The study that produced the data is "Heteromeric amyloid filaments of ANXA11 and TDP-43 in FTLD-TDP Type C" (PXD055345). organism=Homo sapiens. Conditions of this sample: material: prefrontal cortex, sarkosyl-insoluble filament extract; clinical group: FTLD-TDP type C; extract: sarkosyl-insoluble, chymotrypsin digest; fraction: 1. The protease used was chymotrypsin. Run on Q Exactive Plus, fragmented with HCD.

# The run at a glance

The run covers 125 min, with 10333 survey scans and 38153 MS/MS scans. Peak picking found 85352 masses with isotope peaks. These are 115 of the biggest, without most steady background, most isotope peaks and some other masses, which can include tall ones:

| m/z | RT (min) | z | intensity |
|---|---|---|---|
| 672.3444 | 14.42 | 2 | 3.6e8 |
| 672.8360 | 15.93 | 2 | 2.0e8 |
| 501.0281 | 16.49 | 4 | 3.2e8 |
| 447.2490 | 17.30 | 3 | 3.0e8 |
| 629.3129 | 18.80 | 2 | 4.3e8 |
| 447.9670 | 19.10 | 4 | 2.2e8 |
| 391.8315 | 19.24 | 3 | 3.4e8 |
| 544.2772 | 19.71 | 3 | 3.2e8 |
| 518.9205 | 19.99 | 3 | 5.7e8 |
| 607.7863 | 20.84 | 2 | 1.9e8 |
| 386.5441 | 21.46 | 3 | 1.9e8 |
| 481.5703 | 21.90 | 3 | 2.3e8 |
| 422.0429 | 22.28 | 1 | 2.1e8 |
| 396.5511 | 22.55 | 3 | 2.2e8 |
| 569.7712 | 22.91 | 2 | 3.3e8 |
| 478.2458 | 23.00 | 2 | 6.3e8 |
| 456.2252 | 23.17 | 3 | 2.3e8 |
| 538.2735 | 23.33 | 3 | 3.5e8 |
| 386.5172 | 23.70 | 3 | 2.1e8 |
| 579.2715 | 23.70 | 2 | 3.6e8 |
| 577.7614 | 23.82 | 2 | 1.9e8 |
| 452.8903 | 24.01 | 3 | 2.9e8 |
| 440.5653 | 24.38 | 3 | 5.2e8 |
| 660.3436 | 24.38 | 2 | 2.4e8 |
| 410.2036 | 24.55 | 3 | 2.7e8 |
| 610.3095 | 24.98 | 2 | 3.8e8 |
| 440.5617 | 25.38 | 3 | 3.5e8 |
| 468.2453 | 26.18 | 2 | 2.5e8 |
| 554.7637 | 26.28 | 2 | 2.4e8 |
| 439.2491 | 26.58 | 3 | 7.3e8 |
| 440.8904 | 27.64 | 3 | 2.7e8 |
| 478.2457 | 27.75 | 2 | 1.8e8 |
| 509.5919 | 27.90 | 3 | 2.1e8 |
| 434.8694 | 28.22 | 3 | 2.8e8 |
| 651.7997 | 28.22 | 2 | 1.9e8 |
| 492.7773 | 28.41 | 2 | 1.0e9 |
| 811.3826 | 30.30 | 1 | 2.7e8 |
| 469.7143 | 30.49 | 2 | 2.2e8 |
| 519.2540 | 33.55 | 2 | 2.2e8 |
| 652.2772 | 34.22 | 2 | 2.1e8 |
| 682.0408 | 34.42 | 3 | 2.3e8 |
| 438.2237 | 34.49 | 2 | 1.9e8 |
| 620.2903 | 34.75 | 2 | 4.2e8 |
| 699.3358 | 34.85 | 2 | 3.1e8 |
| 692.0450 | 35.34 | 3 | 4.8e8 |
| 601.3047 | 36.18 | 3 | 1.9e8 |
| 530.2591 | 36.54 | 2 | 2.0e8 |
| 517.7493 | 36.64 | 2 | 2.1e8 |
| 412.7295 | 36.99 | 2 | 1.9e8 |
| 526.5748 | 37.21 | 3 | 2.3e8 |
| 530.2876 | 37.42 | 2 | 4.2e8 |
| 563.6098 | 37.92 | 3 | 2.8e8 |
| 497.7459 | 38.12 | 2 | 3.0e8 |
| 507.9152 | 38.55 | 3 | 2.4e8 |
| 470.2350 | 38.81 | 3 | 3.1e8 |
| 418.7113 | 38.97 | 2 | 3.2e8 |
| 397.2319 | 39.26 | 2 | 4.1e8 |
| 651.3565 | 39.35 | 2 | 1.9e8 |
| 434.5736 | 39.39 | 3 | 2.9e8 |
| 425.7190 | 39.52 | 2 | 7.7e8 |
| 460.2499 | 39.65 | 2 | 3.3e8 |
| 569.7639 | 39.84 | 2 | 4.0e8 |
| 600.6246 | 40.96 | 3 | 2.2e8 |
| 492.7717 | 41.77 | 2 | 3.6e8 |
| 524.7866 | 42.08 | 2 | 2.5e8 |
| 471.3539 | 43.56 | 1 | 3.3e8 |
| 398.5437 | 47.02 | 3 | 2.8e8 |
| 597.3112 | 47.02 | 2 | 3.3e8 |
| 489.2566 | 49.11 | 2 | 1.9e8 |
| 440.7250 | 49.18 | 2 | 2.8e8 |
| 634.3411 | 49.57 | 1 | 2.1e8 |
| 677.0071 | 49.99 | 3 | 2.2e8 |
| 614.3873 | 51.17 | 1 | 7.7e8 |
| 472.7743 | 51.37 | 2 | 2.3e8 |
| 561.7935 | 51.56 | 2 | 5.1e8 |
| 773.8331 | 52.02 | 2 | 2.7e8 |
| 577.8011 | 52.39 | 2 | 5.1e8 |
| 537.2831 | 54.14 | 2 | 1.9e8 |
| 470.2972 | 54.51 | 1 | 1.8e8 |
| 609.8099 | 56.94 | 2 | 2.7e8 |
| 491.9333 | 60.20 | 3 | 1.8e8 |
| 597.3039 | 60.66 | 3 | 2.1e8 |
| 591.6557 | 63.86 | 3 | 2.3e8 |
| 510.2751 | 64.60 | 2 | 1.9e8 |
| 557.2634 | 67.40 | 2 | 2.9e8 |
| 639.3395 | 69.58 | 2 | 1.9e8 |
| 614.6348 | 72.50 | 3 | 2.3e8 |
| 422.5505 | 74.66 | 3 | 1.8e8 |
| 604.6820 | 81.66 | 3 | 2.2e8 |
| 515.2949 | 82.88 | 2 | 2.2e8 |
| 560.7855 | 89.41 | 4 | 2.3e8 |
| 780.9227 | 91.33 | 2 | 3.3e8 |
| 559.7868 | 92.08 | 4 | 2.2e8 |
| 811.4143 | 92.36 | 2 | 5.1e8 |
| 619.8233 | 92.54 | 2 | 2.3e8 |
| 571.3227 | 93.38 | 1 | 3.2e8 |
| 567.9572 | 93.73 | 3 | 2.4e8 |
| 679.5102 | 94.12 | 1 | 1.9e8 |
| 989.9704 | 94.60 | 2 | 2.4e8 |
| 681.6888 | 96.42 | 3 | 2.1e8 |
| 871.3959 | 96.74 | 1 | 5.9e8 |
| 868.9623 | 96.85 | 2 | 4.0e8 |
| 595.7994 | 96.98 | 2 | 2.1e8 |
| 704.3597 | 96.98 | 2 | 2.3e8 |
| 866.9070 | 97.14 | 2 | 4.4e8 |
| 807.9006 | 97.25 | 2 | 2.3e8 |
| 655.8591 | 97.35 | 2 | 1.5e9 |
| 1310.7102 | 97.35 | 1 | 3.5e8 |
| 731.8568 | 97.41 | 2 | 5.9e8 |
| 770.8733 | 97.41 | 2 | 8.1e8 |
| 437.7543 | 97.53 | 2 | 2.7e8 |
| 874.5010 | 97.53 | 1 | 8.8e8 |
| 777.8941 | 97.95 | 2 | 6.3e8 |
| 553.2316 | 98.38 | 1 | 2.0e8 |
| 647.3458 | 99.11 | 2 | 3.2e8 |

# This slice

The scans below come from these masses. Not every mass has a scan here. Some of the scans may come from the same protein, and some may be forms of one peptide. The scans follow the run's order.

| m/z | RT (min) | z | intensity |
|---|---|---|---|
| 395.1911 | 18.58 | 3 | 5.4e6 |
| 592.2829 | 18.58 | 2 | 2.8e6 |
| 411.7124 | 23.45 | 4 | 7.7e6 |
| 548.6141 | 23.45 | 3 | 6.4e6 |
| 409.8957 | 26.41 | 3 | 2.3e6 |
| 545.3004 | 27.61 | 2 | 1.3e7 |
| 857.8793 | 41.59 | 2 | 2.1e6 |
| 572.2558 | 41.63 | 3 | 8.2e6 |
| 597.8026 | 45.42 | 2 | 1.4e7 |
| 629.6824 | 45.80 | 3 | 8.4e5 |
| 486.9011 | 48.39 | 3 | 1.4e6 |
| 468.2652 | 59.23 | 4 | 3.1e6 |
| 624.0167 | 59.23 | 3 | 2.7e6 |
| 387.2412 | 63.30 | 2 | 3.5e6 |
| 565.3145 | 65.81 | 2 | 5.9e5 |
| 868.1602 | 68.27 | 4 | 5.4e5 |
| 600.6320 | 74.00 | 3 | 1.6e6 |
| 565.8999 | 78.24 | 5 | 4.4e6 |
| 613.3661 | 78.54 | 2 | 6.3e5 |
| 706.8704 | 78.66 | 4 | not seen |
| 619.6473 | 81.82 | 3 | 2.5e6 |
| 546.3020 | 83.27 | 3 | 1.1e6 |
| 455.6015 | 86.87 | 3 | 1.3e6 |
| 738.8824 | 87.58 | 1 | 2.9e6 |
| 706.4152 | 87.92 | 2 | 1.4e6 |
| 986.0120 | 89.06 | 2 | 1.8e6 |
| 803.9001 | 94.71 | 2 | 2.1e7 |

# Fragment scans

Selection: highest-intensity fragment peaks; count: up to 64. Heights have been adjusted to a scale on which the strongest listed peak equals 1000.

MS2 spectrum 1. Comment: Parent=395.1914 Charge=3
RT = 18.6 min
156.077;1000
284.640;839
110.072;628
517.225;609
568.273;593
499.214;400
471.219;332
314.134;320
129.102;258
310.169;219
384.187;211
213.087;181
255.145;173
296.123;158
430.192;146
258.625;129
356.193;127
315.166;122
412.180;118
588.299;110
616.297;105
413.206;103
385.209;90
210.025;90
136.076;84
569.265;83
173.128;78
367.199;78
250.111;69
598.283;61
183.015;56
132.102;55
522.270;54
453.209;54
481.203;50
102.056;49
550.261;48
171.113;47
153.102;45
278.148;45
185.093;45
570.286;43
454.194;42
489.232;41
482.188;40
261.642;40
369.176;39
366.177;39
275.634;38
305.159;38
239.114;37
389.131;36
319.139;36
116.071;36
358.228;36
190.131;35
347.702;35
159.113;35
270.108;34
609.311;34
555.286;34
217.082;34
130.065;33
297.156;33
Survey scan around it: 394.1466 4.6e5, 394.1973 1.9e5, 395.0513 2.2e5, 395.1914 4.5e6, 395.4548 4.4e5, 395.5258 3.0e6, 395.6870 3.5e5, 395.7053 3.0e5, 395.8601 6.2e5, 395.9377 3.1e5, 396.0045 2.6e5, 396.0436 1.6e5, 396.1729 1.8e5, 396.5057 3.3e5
Rank 1: KGEDSVPDTVH
Estimated probability: 0.99
Peak assignments:
102.056  immonium E
110.072  immonium H
156.077  y1
185.093  int PD-CO
213.087  int PD
217.082  int DT
250.111  b5-H2O 2+
255.145  y2
275.634  y5-H2O 2+
284.640  y5 2+
296.123  int PDT-H2O
297.156  b3-H2O
314.134  int PDT
315.166  b3
356.193  y3
389.131  int GEDS
412.180  b4-H2O
413.206  int VPDT
430.192  b4
453.209  y4-H2O
471.219  y4
489.232  a5
499.214  b5-H2O
517.225  b5
550.261  y5-H2O
568.273  y5
588.299  a6
598.283  b6-H2O
616.297  b6

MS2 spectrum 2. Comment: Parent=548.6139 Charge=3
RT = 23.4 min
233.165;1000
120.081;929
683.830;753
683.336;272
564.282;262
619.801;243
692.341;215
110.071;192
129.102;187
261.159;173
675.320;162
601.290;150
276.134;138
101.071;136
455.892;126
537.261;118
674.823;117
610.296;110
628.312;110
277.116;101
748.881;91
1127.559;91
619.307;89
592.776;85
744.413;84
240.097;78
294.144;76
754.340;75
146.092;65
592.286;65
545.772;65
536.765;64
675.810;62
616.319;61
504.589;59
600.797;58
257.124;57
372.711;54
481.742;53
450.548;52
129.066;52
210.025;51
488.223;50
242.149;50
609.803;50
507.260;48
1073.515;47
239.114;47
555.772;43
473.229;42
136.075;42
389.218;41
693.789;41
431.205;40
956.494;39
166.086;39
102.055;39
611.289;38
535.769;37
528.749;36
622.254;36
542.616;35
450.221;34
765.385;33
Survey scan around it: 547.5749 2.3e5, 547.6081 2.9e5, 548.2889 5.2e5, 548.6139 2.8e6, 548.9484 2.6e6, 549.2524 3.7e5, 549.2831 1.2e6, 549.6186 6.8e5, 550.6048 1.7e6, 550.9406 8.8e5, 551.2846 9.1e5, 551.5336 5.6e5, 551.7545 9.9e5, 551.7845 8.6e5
Rank 1: FIQQGGGPDKKGHQF
Estimated probability: 0.99
Peak assignments:
101.071  immonium Q
110.071  immonium H
120.081  immonium F
166.086  y1
233.165  a2
242.149  int IQ
257.124  int QQ
261.159  b2
276.134  y2-H2O
277.116  y2-NH3
294.144  y2
372.711  y6 2+
389.218  b3
431.205  y3
488.223  y4
507.260  y9 2+
535.769  y10 2+
542.616  precursor-H2O 3+
555.772  y11-NH3 2+
564.282  y11 2+
616.319  y5
619.307  y12-H2O 2+
619.801  y12-NH3 2+
628.312  y12 2+
683.336  y13-H2O 2+
683.830  y13-NH3 2+
692.341  y13 2+
744.413  y6
748.881  y14 2+
956.494  y8
1127.559  y11

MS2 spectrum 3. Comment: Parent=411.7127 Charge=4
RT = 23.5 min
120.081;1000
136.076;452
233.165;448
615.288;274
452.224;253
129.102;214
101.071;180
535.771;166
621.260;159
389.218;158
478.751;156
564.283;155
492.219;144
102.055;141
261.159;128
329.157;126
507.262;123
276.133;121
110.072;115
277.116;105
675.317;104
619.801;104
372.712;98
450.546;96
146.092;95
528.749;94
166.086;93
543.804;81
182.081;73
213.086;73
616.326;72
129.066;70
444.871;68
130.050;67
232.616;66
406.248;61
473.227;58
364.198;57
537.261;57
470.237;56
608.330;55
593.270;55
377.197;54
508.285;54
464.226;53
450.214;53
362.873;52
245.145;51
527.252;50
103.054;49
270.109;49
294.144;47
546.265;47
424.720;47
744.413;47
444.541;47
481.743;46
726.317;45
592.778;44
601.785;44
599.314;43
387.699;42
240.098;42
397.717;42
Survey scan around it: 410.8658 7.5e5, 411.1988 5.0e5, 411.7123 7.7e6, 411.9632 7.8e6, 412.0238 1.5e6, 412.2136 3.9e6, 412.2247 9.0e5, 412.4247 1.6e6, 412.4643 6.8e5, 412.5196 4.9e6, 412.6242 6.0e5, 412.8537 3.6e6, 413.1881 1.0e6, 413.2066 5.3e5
Same neutral mass as scan 2, at another charge and at about the same time. Recurring here: scan 2's y1, y2, y5, y6, y6 2+, y9 2+, y10 2+ and y11 2+.
Rank 1: FIQQGGGPDKKGHQF
Estimated probability: 0.99
Peak assignments:
101.071  immonium Q
110.072  immonium H
120.081  immonium F
166.086  y1
213.086  int PD
233.165  a2
261.159  b2
270.109  int GPD
276.133  y2-H2O
277.116  y2-NH3
294.144  y2
364.198  y6-NH3 2+
372.712  y6 2+
389.218  b3
470.237  y8-NH3 2+
478.751  y8 2+
507.262  y9 2+
527.252  y10-NH3 2+
535.771  y10 2+
564.283  y11 2+
616.326  y5
619.801  y12-NH3 2+
744.413  y6

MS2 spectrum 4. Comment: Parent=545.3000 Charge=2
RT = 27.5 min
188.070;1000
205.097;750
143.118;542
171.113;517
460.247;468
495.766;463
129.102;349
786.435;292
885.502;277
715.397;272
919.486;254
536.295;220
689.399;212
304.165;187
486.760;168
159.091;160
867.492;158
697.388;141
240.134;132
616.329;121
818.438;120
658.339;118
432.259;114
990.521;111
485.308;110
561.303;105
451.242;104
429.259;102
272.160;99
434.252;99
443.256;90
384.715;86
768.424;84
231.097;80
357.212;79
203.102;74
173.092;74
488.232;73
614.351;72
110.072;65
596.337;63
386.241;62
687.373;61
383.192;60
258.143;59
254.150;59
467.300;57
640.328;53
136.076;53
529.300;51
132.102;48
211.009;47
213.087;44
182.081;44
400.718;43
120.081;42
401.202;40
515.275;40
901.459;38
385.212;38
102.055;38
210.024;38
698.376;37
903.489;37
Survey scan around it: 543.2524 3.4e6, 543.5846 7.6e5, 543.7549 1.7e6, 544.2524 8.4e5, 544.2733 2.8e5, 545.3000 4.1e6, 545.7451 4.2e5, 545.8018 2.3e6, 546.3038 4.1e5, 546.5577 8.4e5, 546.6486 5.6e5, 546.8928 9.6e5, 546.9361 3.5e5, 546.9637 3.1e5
Rank 1: VATEKEKVW
Estimated probability: 0.99
Peak assignments:
102.055  immonium E
143.118  a2
159.091  immonium W
171.113  b2
173.092  int AT
203.102  int TE-CO
205.097  y1
213.087  int TE-H2O
231.097  int TE
240.134  int EK-H2O
254.150  b3-H2O
258.143  int EK
272.160  b3
304.165  y2
357.212  int EKV
383.192  b4-H2O
384.715  b7-H2O 2+
385.212  b7-NH3 2+
386.241  int KEK
400.718  y6-H2O 2+
401.202  b4
432.259  y3
434.252  b8-H2O 2+
443.256  b8 2+
451.242  y7-H2O 2+
460.247  y7 2+
485.308  int KEKV
486.760  y8-H2O 2+
488.232  int TEKE
495.766  y8 2+
529.300  b5
536.295  precursor-H2O 2+
561.303  y4
640.328  b6-H2O
658.339  b6
689.399  y5
768.424  b7-H2O
786.435  b7
818.438  y6
867.492  b8-H2O
885.502  b8
919.486  y7
990.521  y8

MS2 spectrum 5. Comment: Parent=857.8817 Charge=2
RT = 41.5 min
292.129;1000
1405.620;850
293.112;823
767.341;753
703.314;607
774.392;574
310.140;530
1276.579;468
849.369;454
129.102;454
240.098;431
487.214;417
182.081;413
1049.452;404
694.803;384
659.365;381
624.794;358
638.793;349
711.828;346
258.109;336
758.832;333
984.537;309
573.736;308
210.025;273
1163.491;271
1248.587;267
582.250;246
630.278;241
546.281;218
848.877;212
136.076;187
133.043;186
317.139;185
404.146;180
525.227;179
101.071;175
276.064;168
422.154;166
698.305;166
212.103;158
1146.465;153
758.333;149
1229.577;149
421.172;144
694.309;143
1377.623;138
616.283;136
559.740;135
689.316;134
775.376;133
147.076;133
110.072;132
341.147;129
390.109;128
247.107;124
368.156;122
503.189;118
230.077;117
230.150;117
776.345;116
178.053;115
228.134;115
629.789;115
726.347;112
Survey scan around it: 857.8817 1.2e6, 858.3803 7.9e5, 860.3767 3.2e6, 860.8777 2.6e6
Rank 1: C[+57.0215]RTKIDC[+57.0215]DNLEQY
Estimated probability: 0.99
Peak assignments:
101.071  immonium Q
133.043  a1
136.076  immonium Y
182.081  y1
228.134  int NL
230.077  int DN
230.150  int TK
240.098  int EQ-H2O
258.109  int EQ
276.064  int DC[+57.0215]
292.129  y2-H2O
293.112  y2-NH3
310.140  y2
317.139  b2
390.109  int C[+57.0215]DN
421.172  y3-H2O
422.154  y3-NH3
503.189  int C[+57.0215]DNL
525.227  b8 2+
546.281  b4
573.736  b9-NH3 2+
582.250  b9 2+
629.789  b10-H2O 2+
630.278  b10-NH3 2+
638.793  b10 2+
659.365  b5
694.309  b11-H2O 2+
694.803  b11-NH3 2+
703.314  b11 2+
758.333  b12-H2O 2+
758.832  b12-NH3 2+
767.341  b12 2+
774.392  b6
848.877  precursor-H2O 2+
849.369  precursor-NH3 2+
1049.452  b8
1146.465  b9-NH3
1163.491  b9
1248.587  a10
1276.579  b10
1377.623  a11
1405.620  b11

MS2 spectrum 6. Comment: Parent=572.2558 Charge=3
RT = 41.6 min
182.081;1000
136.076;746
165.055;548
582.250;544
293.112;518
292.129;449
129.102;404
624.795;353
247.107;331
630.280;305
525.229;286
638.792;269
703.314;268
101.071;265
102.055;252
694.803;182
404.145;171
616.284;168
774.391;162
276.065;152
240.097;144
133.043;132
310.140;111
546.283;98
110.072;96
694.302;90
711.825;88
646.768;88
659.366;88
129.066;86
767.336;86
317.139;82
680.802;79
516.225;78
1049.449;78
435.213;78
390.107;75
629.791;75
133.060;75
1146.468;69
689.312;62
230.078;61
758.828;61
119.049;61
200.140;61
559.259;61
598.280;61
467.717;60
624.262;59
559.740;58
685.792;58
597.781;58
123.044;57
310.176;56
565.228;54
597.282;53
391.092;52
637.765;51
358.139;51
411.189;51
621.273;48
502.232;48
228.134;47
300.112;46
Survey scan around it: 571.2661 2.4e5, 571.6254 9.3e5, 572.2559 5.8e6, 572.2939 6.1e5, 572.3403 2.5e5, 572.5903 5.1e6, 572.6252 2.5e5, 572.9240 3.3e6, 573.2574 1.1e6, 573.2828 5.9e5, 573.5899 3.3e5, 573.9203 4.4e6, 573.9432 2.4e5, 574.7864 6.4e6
Same neutral mass as scan 5, at another charge and at about the same time. Shared peaks include scan 5's b8, b8 2+, b9 2+, b10 2+, b11 2+, b12 2+, y1 and y2.
Rank 1: C[+57.0215]RTKIDC[+57.0215]DNLEQY
Estimated probability: 0.99
Peak assignments:
101.071  immonium Q
102.055  immonium E
133.043  a1
136.076  immonium Y
182.081  y1
200.140  int NL-CO
228.134  int NL
230.078  int DN
276.065  int DC[+57.0215]
292.129  y2-H2O
293.112  y2-NH3
300.112  b2-NH3
310.140  y2
317.139  b2
390.107  int C[+57.0215]DN
391.092  int DC[+57.0215]D
467.717  b7 2+
516.225  b8-H2O 2+
525.229  b8 2+
546.283  b4
582.250  b9 2+
629.791  b10-H2O 2+
630.280  b10-NH3 2+
638.792  b10 2+
659.366  b5
694.302  b11-H2O 2+
694.803  b11-NH3 2+
703.314  b11 2+
758.828  b12-NH3 2+
767.336  b12 2+
774.391  b6
1049.449  b8
1146.468  b9-NH3

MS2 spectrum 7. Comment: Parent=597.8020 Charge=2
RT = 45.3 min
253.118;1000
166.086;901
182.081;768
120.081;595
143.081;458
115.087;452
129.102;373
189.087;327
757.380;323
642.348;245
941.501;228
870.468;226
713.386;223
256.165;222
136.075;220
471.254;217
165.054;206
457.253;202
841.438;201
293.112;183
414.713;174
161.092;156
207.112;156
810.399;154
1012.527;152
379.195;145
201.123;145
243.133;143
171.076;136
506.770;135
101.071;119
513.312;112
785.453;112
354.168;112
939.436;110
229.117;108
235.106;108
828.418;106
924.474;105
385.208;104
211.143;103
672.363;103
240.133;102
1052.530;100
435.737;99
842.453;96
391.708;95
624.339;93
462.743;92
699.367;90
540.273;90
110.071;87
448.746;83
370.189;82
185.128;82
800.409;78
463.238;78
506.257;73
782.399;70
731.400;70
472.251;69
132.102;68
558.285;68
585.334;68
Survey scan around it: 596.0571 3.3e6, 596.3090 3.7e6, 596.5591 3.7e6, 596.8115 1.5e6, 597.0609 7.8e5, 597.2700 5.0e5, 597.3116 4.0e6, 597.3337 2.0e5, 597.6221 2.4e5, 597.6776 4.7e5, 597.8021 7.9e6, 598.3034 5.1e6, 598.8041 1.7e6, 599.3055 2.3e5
Rank 1: AALEKEAQTSF
Estimated probability: 0.99
Peak assignments:
101.071  immonium Q
115.087  a2
120.081  immonium F
143.081  b2
161.092  int TS-CO
166.086  y1
171.076  int TS-H2O
185.128  int AL
189.087  int TS
235.106  y2-H2O
243.133  int LE
253.118  y2
256.165  b3
354.168  y3
385.208  b4
462.743  b9-H2O 2+
463.238  b9-NH3 2+
506.257  b10-H2O 2+
624.339  b6-H2O
642.348  b6
713.386  b7
810.399  y7
841.438  b8
924.474  b9-H2O
939.436  y8
1052.530  y9
Probable second peptide in the scan: KRLDEDLAAY, charge 2, m/z 597.31; its peaks: y1 182.081, b4 513.312, b6 757.380, b7 870.468, b8 941.501

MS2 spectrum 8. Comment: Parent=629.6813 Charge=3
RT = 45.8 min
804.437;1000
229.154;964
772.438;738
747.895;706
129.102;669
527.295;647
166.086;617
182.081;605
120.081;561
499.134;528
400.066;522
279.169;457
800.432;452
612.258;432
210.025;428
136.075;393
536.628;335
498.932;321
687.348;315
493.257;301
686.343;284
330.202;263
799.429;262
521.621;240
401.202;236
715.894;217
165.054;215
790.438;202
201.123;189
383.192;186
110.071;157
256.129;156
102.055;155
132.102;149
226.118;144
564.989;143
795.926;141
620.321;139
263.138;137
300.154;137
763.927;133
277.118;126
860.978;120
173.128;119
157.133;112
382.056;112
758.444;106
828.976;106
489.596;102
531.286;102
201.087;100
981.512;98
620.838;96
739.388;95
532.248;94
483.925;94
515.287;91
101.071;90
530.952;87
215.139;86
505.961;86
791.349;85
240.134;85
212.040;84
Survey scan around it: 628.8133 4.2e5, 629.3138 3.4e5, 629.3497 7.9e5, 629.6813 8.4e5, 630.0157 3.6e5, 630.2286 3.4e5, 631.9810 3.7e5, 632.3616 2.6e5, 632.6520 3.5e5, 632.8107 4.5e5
Rank 1: AVRAIKEHKM[+15.9949]DQAIIF at M+1
Estimated probability: 0.80
Peak assignments:
101.071  immonium Q
102.055  immonium E
110.071  immonium H
120.081  immonium F
166.086  y1
279.169  y2
739.388  b13-NH3 2+
747.895  b13 2+
795.926  b14-NH3 2+
804.437  b14 2+
860.978  b15 2+
981.512  y8

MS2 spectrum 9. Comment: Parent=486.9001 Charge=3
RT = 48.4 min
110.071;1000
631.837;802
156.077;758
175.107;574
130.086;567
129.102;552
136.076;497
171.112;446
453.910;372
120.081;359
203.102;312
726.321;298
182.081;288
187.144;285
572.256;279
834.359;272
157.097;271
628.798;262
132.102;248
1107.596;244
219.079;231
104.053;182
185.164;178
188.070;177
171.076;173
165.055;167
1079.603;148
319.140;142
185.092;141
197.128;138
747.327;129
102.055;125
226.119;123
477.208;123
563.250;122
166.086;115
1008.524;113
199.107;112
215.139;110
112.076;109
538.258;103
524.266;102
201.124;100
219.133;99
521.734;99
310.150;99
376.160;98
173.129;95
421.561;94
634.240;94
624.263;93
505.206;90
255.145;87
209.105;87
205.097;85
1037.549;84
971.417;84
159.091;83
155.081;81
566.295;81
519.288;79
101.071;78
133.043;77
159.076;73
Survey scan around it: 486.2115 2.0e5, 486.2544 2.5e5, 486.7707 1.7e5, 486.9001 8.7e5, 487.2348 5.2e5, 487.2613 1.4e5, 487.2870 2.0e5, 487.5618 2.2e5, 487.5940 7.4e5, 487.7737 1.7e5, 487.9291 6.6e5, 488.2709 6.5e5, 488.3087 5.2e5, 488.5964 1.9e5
Rank 1: TTITAHSLEEGHY
Estimated probability: 0.99
Peak assignments:
102.055  immonium E
110.071  immonium H
136.076  immonium Y
175.107  a2
182.081  y1
185.092  b2-H2O
203.102  b2
310.150  int TAH
319.140  y2
376.160  y3
477.208  y8-H2O 2+
505.206  y4
521.734  y9 2+
563.250  y10-H2O 2+
572.256  y10 2+
628.798  y11 2+
634.240  y5
747.327  y6
834.359  y7
971.417  y8

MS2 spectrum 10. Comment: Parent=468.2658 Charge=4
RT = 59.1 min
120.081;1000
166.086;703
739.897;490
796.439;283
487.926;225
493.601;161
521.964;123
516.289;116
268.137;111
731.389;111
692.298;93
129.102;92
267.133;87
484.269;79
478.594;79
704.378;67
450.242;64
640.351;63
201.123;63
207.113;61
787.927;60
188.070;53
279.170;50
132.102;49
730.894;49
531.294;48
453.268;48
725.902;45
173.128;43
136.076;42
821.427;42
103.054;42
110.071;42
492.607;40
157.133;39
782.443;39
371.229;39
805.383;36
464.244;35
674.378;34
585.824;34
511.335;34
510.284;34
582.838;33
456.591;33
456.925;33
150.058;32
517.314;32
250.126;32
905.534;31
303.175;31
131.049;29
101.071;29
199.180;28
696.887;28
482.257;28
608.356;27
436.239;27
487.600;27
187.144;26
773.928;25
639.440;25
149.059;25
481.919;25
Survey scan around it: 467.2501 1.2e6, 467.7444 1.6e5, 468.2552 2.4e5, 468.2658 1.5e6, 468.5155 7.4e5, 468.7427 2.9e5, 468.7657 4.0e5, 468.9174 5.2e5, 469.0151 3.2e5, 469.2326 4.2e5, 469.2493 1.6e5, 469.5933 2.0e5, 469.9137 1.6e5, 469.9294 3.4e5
Rank 1: AVRAIKEHKMDQAIIF
Estimated probability: 0.99
Peak assignments:
101.071  immonium Q
110.071  immonium H
120.081  immonium F
166.086  y1
279.170  y2
371.229  int IKE
453.268  b8 2+
493.601  b13 3+
511.335  b5
517.314  b9 2+
531.294  b14 3+
582.838  b10 2+
640.351  b11 2+
704.378  b12 2+
730.894  b13-H2O 2+
731.389  b13-NH3 2+
739.897  b13 2+
787.927  b14-NH3 2+
796.439  b14 2+
905.534  b8

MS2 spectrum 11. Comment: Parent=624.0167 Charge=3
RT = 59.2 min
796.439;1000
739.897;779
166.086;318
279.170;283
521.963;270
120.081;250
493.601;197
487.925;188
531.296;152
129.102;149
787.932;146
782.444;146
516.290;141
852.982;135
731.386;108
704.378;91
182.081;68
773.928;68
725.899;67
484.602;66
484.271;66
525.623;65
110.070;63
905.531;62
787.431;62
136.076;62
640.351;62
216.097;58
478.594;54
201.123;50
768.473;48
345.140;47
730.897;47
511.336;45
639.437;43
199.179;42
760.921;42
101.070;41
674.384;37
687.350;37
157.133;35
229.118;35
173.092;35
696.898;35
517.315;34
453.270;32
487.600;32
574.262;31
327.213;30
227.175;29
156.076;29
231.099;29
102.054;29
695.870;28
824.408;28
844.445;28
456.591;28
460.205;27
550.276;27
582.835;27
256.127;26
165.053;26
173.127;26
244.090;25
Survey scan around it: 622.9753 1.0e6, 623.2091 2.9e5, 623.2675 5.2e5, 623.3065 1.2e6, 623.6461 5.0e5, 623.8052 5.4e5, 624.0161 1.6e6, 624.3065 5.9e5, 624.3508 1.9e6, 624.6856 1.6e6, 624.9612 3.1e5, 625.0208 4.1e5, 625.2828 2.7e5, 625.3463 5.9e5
The same neutral mass as scan 10, in a different charge state and at about the same time. The peaks in common include scan 10's b9 2+, b10 2+, b11 2+, b12 2+, b13 2+, b14 2+, y1 and y2.
Rank 1: AVRAIKEHKMDQAIIF
Estimated probability: 0.99
Peak assignments:
101.070  immonium Q
102.054  immonium E
110.070  immonium H
120.081  immonium F
166.086  y1
199.179  int II-CO
216.097  int DQ-CO
227.175  int II
244.090  int DQ
279.170  y2
327.213  b3
453.270  b8 2+
511.336  b5
517.315  b9 2+
582.835  b10 2+
639.437  b6
640.351  b11 2+
695.870  b12-NH3 2+
704.378  b12 2+
730.897  b13-H2O 2+
731.386  b13-NH3 2+
739.897  b13 2+
768.473  b7
787.431  b14-H2O 2+
787.932  b14-NH3 2+
796.439  b14 2+
852.982  b15 2+
905.531  b8

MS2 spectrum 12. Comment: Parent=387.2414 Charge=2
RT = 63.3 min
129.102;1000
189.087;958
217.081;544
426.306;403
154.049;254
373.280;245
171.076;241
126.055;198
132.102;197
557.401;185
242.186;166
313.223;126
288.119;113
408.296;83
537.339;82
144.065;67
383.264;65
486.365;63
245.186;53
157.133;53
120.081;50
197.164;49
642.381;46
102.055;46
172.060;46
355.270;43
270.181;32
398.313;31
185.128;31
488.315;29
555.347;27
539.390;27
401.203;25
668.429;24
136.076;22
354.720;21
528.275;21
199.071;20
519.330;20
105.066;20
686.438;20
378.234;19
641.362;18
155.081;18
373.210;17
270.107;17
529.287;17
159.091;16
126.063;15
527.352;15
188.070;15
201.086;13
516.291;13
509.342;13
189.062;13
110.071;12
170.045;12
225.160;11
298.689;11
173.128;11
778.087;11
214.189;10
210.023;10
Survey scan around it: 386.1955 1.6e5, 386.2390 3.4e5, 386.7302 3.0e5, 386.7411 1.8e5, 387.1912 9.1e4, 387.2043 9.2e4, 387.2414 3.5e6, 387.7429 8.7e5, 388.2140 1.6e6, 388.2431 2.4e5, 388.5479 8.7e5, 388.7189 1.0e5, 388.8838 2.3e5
Rank 1: SEAIKIL
Estimated probability: 0.99
Peak assignments:
102.055  immonium E
132.102  y1
157.133  int AI-CO
185.128  int AI
189.087  a2
199.071  b2-H2O
201.086  int EA
214.189  int IK-CO
217.081  b2
242.186  int IK
245.186  y2
270.107  b3-H2O
288.119  b3
313.223  int AIK
355.270  y3-H2O
373.210  a4
373.280  y3
378.234  precursor-H2O 2+
401.203  b4
426.306  int AIKI
486.365  y4
557.401  y5
642.381  b6
668.429  y6-H2O
686.438  y6

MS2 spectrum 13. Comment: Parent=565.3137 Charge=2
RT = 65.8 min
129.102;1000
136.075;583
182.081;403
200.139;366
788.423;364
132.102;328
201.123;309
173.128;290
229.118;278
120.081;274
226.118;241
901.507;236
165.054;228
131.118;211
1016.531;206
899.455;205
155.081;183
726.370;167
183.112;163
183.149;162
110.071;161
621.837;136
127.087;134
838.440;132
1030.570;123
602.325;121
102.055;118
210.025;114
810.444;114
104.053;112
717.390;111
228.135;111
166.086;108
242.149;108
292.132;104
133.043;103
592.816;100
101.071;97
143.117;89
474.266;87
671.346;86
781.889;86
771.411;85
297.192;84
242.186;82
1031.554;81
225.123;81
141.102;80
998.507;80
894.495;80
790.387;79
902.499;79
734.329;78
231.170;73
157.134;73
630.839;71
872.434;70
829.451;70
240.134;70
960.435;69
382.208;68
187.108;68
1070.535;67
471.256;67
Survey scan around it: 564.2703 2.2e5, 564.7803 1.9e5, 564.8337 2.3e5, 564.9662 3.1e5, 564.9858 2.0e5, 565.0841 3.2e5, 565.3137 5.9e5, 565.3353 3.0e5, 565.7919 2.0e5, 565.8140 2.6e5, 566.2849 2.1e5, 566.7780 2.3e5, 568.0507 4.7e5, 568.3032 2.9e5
Rank 1: IDIADRSQVL
Estimated probability: 0.99
Peak assignments:
101.071  immonium Q
132.102  y1
201.123  a2
229.118  b2
231.170  y2
717.390  y6
788.423  y7
899.455  b8
901.507  y8
1016.531  y9

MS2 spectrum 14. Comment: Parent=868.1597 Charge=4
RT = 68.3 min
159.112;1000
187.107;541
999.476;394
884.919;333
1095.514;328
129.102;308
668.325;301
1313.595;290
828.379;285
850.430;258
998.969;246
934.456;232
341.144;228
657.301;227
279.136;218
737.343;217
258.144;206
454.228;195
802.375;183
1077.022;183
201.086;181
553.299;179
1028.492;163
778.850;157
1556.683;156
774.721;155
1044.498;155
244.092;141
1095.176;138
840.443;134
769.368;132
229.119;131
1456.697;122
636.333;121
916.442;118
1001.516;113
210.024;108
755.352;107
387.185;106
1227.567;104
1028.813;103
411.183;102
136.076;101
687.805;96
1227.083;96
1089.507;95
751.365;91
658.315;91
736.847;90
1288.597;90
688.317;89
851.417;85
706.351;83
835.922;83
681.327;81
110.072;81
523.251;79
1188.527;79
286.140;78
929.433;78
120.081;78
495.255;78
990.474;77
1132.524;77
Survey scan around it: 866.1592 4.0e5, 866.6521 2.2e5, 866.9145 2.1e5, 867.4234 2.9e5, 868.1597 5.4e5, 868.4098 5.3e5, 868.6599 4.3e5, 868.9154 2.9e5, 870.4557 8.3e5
Rank 1: SVAEASKNETGGGEGVEVLVNEPYEKDGEKGQY
Estimated probability: 0.99
Peak assignments:
136.076  immonium Y
159.112  a2
187.107  b2
201.086  int AE
229.119  int VE
244.092  int NE
258.144  b3
286.140  int EGV
341.144  int NEP
387.185  b4
495.255  y4
657.301  y11 2+
681.327  y6
687.805  b15 2+
737.343  b16 2+
778.850  y13 2+
828.379  y14 2+
884.919  y15 2+
916.442  b9
934.456  y16 2+
990.474  y17-NH3 2+
998.969  y17 2+
999.476  b10-H2O
1028.492  y29 3+
1077.022  y19 2+
1095.176  y31 3+
1095.514  y31 3+ 13C
1132.524  y20-H2O 2+
1188.527  b13
1227.083  y23 2+
1313.595  y11
1556.683  y13

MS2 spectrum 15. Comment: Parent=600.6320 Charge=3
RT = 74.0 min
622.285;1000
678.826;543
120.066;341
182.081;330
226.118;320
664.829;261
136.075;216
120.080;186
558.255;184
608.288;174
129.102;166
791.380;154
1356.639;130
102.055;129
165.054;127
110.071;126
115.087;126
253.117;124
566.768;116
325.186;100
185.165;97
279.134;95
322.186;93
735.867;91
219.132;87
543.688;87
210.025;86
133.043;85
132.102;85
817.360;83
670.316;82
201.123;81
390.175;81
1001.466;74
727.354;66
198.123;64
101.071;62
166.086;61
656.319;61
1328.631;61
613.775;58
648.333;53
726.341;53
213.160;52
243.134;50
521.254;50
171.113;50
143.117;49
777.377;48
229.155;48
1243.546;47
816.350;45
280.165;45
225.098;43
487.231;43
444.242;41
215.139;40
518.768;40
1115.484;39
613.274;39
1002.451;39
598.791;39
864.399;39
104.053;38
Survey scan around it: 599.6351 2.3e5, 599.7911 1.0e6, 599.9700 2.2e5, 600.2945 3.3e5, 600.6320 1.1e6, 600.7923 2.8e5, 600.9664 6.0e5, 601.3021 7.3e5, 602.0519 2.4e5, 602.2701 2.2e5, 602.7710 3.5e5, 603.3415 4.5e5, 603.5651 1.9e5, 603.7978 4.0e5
Rank 1: SDFINRMHNQIPQVT
Estimated probability: 0.99
Peak assignments:
101.071  immonium Q
102.055  y1-H2O
104.053  immonium M
110.071  immonium H
120.066  y1
120.080  immonium F
198.123  int PQ-CO
201.123  y2-H2O
219.132  y2
226.118  int PQ
325.186  int PQV
444.242  y4
558.255  b9 2+
613.274  b10-H2O 2+
613.775  b10-NH3 2+
622.285  b10 2+
670.316  b11-NH3 2+
678.826  b11 2+
727.354  b12 2+
791.380  b13 2+
864.399  b7
1001.466  b8
1115.484  b9
1243.546  b10
1356.639  b11

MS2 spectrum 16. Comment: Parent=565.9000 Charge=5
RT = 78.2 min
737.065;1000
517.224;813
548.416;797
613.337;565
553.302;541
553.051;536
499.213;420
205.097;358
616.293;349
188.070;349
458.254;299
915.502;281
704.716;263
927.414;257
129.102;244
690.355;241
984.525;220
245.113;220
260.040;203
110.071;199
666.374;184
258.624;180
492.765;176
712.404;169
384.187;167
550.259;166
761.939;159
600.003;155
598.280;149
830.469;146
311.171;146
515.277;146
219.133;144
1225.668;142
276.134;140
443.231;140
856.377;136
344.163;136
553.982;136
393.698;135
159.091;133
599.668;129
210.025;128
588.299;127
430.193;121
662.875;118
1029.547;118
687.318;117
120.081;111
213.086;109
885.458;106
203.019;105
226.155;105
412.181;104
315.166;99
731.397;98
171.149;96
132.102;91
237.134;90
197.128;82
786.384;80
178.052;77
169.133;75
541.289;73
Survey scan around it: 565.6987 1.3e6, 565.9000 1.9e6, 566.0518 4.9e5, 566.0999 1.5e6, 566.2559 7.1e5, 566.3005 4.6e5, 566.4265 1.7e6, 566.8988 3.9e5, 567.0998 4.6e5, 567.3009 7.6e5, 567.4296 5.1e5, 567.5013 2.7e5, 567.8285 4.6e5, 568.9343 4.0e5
Rank 1: KGEDSVPDTVHHVVVPVNPKTDRLW at M+1
Estimated probability: 0.99
Peak assignments:
110.071  immonium H
159.091  immonium W
169.133  int VP-CO
197.128  int VP
205.097  y1
213.086  int PD
226.155  int PK
237.134  int VH
311.171  int PVN
315.166  b3
412.181  b4-H2O
430.193  b4
458.254  y7 2+
499.213  b5-H2O
515.277  y8 2+
517.224  b5
550.259  int PDTVH
553.982  y14 3+
588.299  a6
598.280  b6-H2O
599.668  y15 3+
600.003  y15 3+ 13C
613.337  y10 2+
616.293  b6
662.875  y11 2+
666.374  y17 3+
687.318  int PDTVHH
690.355  y5
704.716  y18 3+
712.404  y12 2+
737.065  y19 3+
761.939  y13 2+
830.469  y14 2+
915.502  y7
1029.547  y8
1225.668  y10

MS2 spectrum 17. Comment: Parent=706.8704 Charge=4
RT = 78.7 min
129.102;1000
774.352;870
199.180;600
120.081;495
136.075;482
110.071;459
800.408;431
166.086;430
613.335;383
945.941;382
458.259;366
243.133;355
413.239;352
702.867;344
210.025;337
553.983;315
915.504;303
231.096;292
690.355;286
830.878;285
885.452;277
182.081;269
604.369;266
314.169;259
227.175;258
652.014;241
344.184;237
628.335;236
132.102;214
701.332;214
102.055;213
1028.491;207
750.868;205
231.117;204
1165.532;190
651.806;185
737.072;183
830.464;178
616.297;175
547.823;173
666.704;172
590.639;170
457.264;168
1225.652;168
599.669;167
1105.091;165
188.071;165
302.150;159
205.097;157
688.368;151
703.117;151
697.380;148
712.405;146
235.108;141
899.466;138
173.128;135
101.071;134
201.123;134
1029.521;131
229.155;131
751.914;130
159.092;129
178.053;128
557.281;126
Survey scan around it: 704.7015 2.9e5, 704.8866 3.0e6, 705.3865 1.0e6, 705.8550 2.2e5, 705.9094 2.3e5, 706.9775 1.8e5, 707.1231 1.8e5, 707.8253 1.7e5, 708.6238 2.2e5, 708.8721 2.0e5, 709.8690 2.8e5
Rank 1: KGEDSVPDTVHHVVVPVNPKTDRLW
Estimated probability: 0.90
Peak assignments:
102.055  immonium E
110.071  immonium H
159.092  immonium W
205.097  y1
457.264  y3-NH3
458.259  y7 2+
553.983  y14 3+
599.669  y15 3+
613.335  y10 2+
616.297  b6
628.335  y22 4+
651.806  b12 2+
690.355  y5
701.332  b13 2+
712.405  y12 2+
737.072  y19 3+
750.868  b14 2+
800.408  b15 2+
830.464  y14 2+
899.466  y24 3+
915.504  y7
1028.491  b10
1105.091  y19 2+
1165.532  b11
1225.652  y10

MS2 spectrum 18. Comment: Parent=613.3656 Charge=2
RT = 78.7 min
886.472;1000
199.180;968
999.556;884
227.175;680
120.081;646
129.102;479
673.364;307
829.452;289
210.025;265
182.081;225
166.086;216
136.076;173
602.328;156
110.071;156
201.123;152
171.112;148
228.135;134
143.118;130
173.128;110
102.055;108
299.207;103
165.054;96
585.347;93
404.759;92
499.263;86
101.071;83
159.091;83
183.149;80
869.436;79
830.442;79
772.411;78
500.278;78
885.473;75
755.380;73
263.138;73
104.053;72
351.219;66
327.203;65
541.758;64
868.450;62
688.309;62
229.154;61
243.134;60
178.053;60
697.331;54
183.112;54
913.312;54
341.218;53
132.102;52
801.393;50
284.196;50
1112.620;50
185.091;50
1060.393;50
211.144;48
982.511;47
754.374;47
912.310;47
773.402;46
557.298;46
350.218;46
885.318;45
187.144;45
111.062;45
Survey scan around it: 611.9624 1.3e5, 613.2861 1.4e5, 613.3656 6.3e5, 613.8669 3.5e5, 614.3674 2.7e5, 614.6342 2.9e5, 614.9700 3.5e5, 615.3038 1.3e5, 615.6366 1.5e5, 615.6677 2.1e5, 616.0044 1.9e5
Rank 1: LIIGGVAARDQL
Estimated probability: 0.99
Peak assignments:
101.071  immonium Q
132.102  y1
143.118  int IG-CO
171.112  int IG
199.180  a2
227.175  b2
228.135  int IGG
243.134  y2-NH3
284.196  int IIG
327.203  int IGGV
341.218  int IIGG
500.278  y10 2+
602.328  y5
673.364  y6
829.452  y8
886.472  y9
999.556  y10

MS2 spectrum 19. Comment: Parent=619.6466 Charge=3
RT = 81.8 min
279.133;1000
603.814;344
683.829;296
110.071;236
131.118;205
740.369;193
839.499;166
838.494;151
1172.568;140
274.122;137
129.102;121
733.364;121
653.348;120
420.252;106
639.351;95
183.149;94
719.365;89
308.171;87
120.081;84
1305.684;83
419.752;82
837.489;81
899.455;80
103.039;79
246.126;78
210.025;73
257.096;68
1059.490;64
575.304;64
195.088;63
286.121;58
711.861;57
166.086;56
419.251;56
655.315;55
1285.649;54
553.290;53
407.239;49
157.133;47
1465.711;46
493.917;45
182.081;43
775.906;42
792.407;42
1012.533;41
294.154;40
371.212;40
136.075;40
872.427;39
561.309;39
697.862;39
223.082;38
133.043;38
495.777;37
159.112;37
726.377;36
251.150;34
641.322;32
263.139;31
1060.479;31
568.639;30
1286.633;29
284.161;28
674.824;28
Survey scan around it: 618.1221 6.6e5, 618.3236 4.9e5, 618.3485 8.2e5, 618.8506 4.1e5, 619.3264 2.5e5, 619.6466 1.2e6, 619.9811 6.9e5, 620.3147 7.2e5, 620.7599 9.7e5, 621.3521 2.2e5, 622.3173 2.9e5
Rank 1: IC[+57.0215]TDVAARGIDIHGVPY
Estimated probability: 0.99
Peak assignments:
110.071  immonium H
133.043  immonium C(cam)
136.075  immonium Y
182.081  y1
246.126  a2
274.122  b2
279.133  y2
294.154  int HGV
308.171  int IHG
407.239  int IHGV
711.861  b13 2+
733.364  y14-NH3 2+
740.369  b14 2+
792.407  y15 2+
872.427  y16 2+
1172.568  b11
1285.649  b12

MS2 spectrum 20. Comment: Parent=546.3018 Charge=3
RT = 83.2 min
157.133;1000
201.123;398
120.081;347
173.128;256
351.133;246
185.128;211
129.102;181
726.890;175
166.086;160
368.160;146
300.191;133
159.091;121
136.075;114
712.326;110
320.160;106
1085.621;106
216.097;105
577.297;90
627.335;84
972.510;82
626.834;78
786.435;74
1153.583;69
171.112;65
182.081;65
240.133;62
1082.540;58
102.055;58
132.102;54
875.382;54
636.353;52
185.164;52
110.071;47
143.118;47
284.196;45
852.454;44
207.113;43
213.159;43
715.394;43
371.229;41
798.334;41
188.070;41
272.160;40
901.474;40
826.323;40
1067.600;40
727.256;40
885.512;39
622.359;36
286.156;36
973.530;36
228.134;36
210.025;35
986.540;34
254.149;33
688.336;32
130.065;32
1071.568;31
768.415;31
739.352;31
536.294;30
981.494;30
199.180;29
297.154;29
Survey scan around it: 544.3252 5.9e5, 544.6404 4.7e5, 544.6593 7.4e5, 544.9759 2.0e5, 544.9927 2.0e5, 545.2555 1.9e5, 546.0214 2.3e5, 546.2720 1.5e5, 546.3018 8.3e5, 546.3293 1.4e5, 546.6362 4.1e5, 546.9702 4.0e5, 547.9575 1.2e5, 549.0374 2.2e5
Rank 1: AISLVATEKEKVWY
Estimated probability: 0.99
Peak assignments:
102.055  immonium E
136.075  immonium Y
157.133  a2
159.091  immonium W
182.081  y1
185.128  b2
254.149  b3-H2O
272.160  b3
284.196  int LVA
300.191  int SLV
368.160  y2
371.229  int SLVA
577.297  y9 2+
626.834  y10 2+
627.335  y10 2+ 13C
726.890  y12 2+
852.454  y6
981.494  y7
1082.540  y8
1153.583  y9

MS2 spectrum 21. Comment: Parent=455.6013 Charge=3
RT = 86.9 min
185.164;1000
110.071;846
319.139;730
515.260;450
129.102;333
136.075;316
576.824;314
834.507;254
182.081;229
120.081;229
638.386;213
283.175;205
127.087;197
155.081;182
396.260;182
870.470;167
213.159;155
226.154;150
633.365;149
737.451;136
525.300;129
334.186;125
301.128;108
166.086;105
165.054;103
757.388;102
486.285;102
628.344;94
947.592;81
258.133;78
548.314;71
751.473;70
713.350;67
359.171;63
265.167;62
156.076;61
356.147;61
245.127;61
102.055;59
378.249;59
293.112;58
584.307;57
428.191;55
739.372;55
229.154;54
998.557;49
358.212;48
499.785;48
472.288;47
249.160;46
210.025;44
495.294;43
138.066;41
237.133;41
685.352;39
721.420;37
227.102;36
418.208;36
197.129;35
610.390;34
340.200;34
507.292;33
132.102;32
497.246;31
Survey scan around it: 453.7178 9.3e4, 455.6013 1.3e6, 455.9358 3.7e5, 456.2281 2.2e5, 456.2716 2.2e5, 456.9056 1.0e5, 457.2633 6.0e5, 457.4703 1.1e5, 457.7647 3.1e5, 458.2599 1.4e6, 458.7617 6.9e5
Rank 1: VIGPKIEIPVHY
Estimated probability: 0.99
Peak assignments:
102.055  immonium E
110.071  immonium H
127.087  int GP-CO
136.075  immonium Y
155.081  int GP
182.081  y1
185.164  a2
197.129  int PV
213.159  b2
226.154  int PK
237.133  int VH
258.133  y4 2+
283.175  int GPK
301.128  y2-H2O
319.139  y2
334.186  int PVH
396.260  int IGPK
418.208  y3
497.246  y4-H2O
499.785  y8 2+
515.260  y4
548.314  y9 2+
576.824  y10 2+
628.344  y5
633.365  y11 2+
737.451  b7
739.372  y6-H2O
757.388  y6
870.470  y7
947.592  b9
998.557  y8

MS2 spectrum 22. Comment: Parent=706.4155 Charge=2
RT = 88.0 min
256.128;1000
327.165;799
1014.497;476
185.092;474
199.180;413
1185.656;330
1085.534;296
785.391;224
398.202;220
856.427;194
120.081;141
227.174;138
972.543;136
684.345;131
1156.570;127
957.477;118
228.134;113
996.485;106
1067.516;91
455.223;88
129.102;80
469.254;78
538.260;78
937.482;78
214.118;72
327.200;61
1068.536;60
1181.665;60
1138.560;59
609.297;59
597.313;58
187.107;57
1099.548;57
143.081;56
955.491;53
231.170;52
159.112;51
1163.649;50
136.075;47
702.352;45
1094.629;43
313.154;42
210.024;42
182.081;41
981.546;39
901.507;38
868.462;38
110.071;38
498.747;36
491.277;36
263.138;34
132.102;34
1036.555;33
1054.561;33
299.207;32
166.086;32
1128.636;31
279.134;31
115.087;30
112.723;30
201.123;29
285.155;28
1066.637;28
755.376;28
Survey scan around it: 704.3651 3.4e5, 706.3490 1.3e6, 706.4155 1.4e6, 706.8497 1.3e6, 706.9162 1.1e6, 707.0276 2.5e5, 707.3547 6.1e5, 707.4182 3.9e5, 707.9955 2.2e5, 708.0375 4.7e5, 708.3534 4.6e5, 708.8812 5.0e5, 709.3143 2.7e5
Rank 1: IIGGVAARDQLSVL
Estimated probability: 0.99
Peak assignments:
132.102  y1
199.180  a2
227.174  b2
231.170  y2
491.277  b10 2+
901.507  y8
972.543  y9
981.546  b10
1066.637  a11
1094.629  b11
1128.636  y11
1163.649  b12-H2O
1181.665  b12
1185.656  y12

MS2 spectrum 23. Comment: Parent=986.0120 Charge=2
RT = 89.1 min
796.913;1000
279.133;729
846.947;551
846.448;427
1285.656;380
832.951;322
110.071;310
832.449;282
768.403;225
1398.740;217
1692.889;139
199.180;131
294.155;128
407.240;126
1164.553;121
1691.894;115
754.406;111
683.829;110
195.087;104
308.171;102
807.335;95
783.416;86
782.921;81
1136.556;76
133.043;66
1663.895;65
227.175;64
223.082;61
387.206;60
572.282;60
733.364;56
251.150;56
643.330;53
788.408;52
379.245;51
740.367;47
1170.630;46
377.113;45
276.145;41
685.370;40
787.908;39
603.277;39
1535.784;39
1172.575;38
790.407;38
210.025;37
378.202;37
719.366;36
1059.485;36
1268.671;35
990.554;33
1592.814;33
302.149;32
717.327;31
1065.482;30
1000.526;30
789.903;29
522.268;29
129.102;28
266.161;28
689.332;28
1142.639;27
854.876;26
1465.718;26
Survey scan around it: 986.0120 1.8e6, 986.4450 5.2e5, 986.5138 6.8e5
Rank 1: LIC[+57.0215]TDVAARGIDIHGVPY at M+1
Estimated probability: 0.99
Peak assignments:
110.071  immonium H
133.043  immonium C(cam)
195.087  int HG
199.180  a2
227.175  b2
251.150  int IH
279.133  y2
294.155  int HGV
308.171  int IHG
377.113  int C[+57.0215]TD
378.202  y3
387.206  b3
407.240  int IHGV
572.282  y5
603.277  b5
643.330  b12 2+
685.370  y6
768.403  b14 2+
787.908  b15-H2O 2+
788.408  b15-H2O 2+ 13C
796.913  b15 2+
846.448  b16 2+
846.947  b16 2+ 13C
1000.526  b9
1142.639  a11
1170.630  b11
1268.671  y12
1285.656  b12
1398.740  b13
1535.784  b14
1592.814  b15
1663.895  a16
1691.894  b16
1692.889  b16 13C

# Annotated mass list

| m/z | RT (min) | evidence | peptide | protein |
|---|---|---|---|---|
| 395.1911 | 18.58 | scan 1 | KGEDSVPDTVH | DDX1 |
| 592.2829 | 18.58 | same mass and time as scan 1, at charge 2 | KGEDSVPDTVH | DDX1 |
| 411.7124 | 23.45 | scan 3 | FIQQGGGPDKKGHQF | DDX1 |
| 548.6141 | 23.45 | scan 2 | FIQQGGGPDKKGHQF | DDX1 |
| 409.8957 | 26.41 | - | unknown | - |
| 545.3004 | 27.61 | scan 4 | VATEKEKVW | DDX1 |
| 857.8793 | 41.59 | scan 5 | C[+57.0215]RTKIDC[+57.0215]DNLEQY | DDX1 |
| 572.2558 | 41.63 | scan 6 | C[+57.0215]RTKIDC[+57.0215]DNLEQY | DDX1 |
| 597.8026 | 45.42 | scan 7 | AALEKEAQTSF | DDX1 |
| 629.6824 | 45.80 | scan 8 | AVRAIKEHKM[+15.9949]DQAIIF at M+1 (uncertain) | DDX1, if the peptide is right |
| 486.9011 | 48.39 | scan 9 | TTITAHSLEEGHY | GAREM1 |
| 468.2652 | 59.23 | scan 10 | AVRAIKEHKMDQAIIF | DDX1 |
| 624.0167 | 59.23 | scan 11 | AVRAIKEHKMDQAIIF | DDX1 |
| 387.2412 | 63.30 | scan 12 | SEAIKIL | DDX1 |
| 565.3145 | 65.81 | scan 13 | IDIADRSQVL | PITPNA |
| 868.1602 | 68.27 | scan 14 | SVAEASKNETGGGEGVEVLVNEPYEKDGEKGQY | PITPNA |
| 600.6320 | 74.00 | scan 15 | SDFINRMHNQIPQVT | DDX1 |
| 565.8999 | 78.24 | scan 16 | KGEDSVPDTVHHVVVPVNPKTDRLW at M+1 | DDX1 |
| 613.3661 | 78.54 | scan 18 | LIIGGVAARDQL | DDX1 |
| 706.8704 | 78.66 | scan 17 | KGEDSVPDTVHHVVVPVNPKTDRLW | DDX1 |
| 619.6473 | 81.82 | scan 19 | IC[+57.0215]TDVAARGIDIHGVPY | DDX1 |
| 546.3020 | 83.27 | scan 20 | AISLVATEKEKVWY | DDX1 |
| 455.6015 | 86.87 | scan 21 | VIGPKIEIPVHY | GAREM1 |
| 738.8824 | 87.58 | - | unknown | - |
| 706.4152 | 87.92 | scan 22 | IIGGVAARDQLSVL | DDX1 |
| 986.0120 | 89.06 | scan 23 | LIC[+57.0215]TDVAARGIDIHGVPY at M+1 | DDX1 |
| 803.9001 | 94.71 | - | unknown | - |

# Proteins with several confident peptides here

- Scans 1, 2, 3, 4, 5, 6, 7, 10, 11, 12, 15, 16, 17, 18, 19, 20, 22 and 23: 14 peptides of ATP-dependent RNA helicase DDX1 (DDX1, Q92499). These scans cover residues 322-336, 381-395, 432-456, 486-492, 497-540, 569-586, 615-628 and 716-726 of its 740 residues. Scan 8 may belong here too.
- Scans 9 and 21: 2 peptides of GRB2-associated and regulator of MAPK protein 1 (GAREM1, Q9H706). These scans cover residues 62-86 of its 876 residues.
- Scans 13 and 14: 2 peptides of Phosphatidylinositol transfer protein alpha isoform (PITPNA, Q00169). These scans cover residues 25-57 and 141-150 of its 270 residues.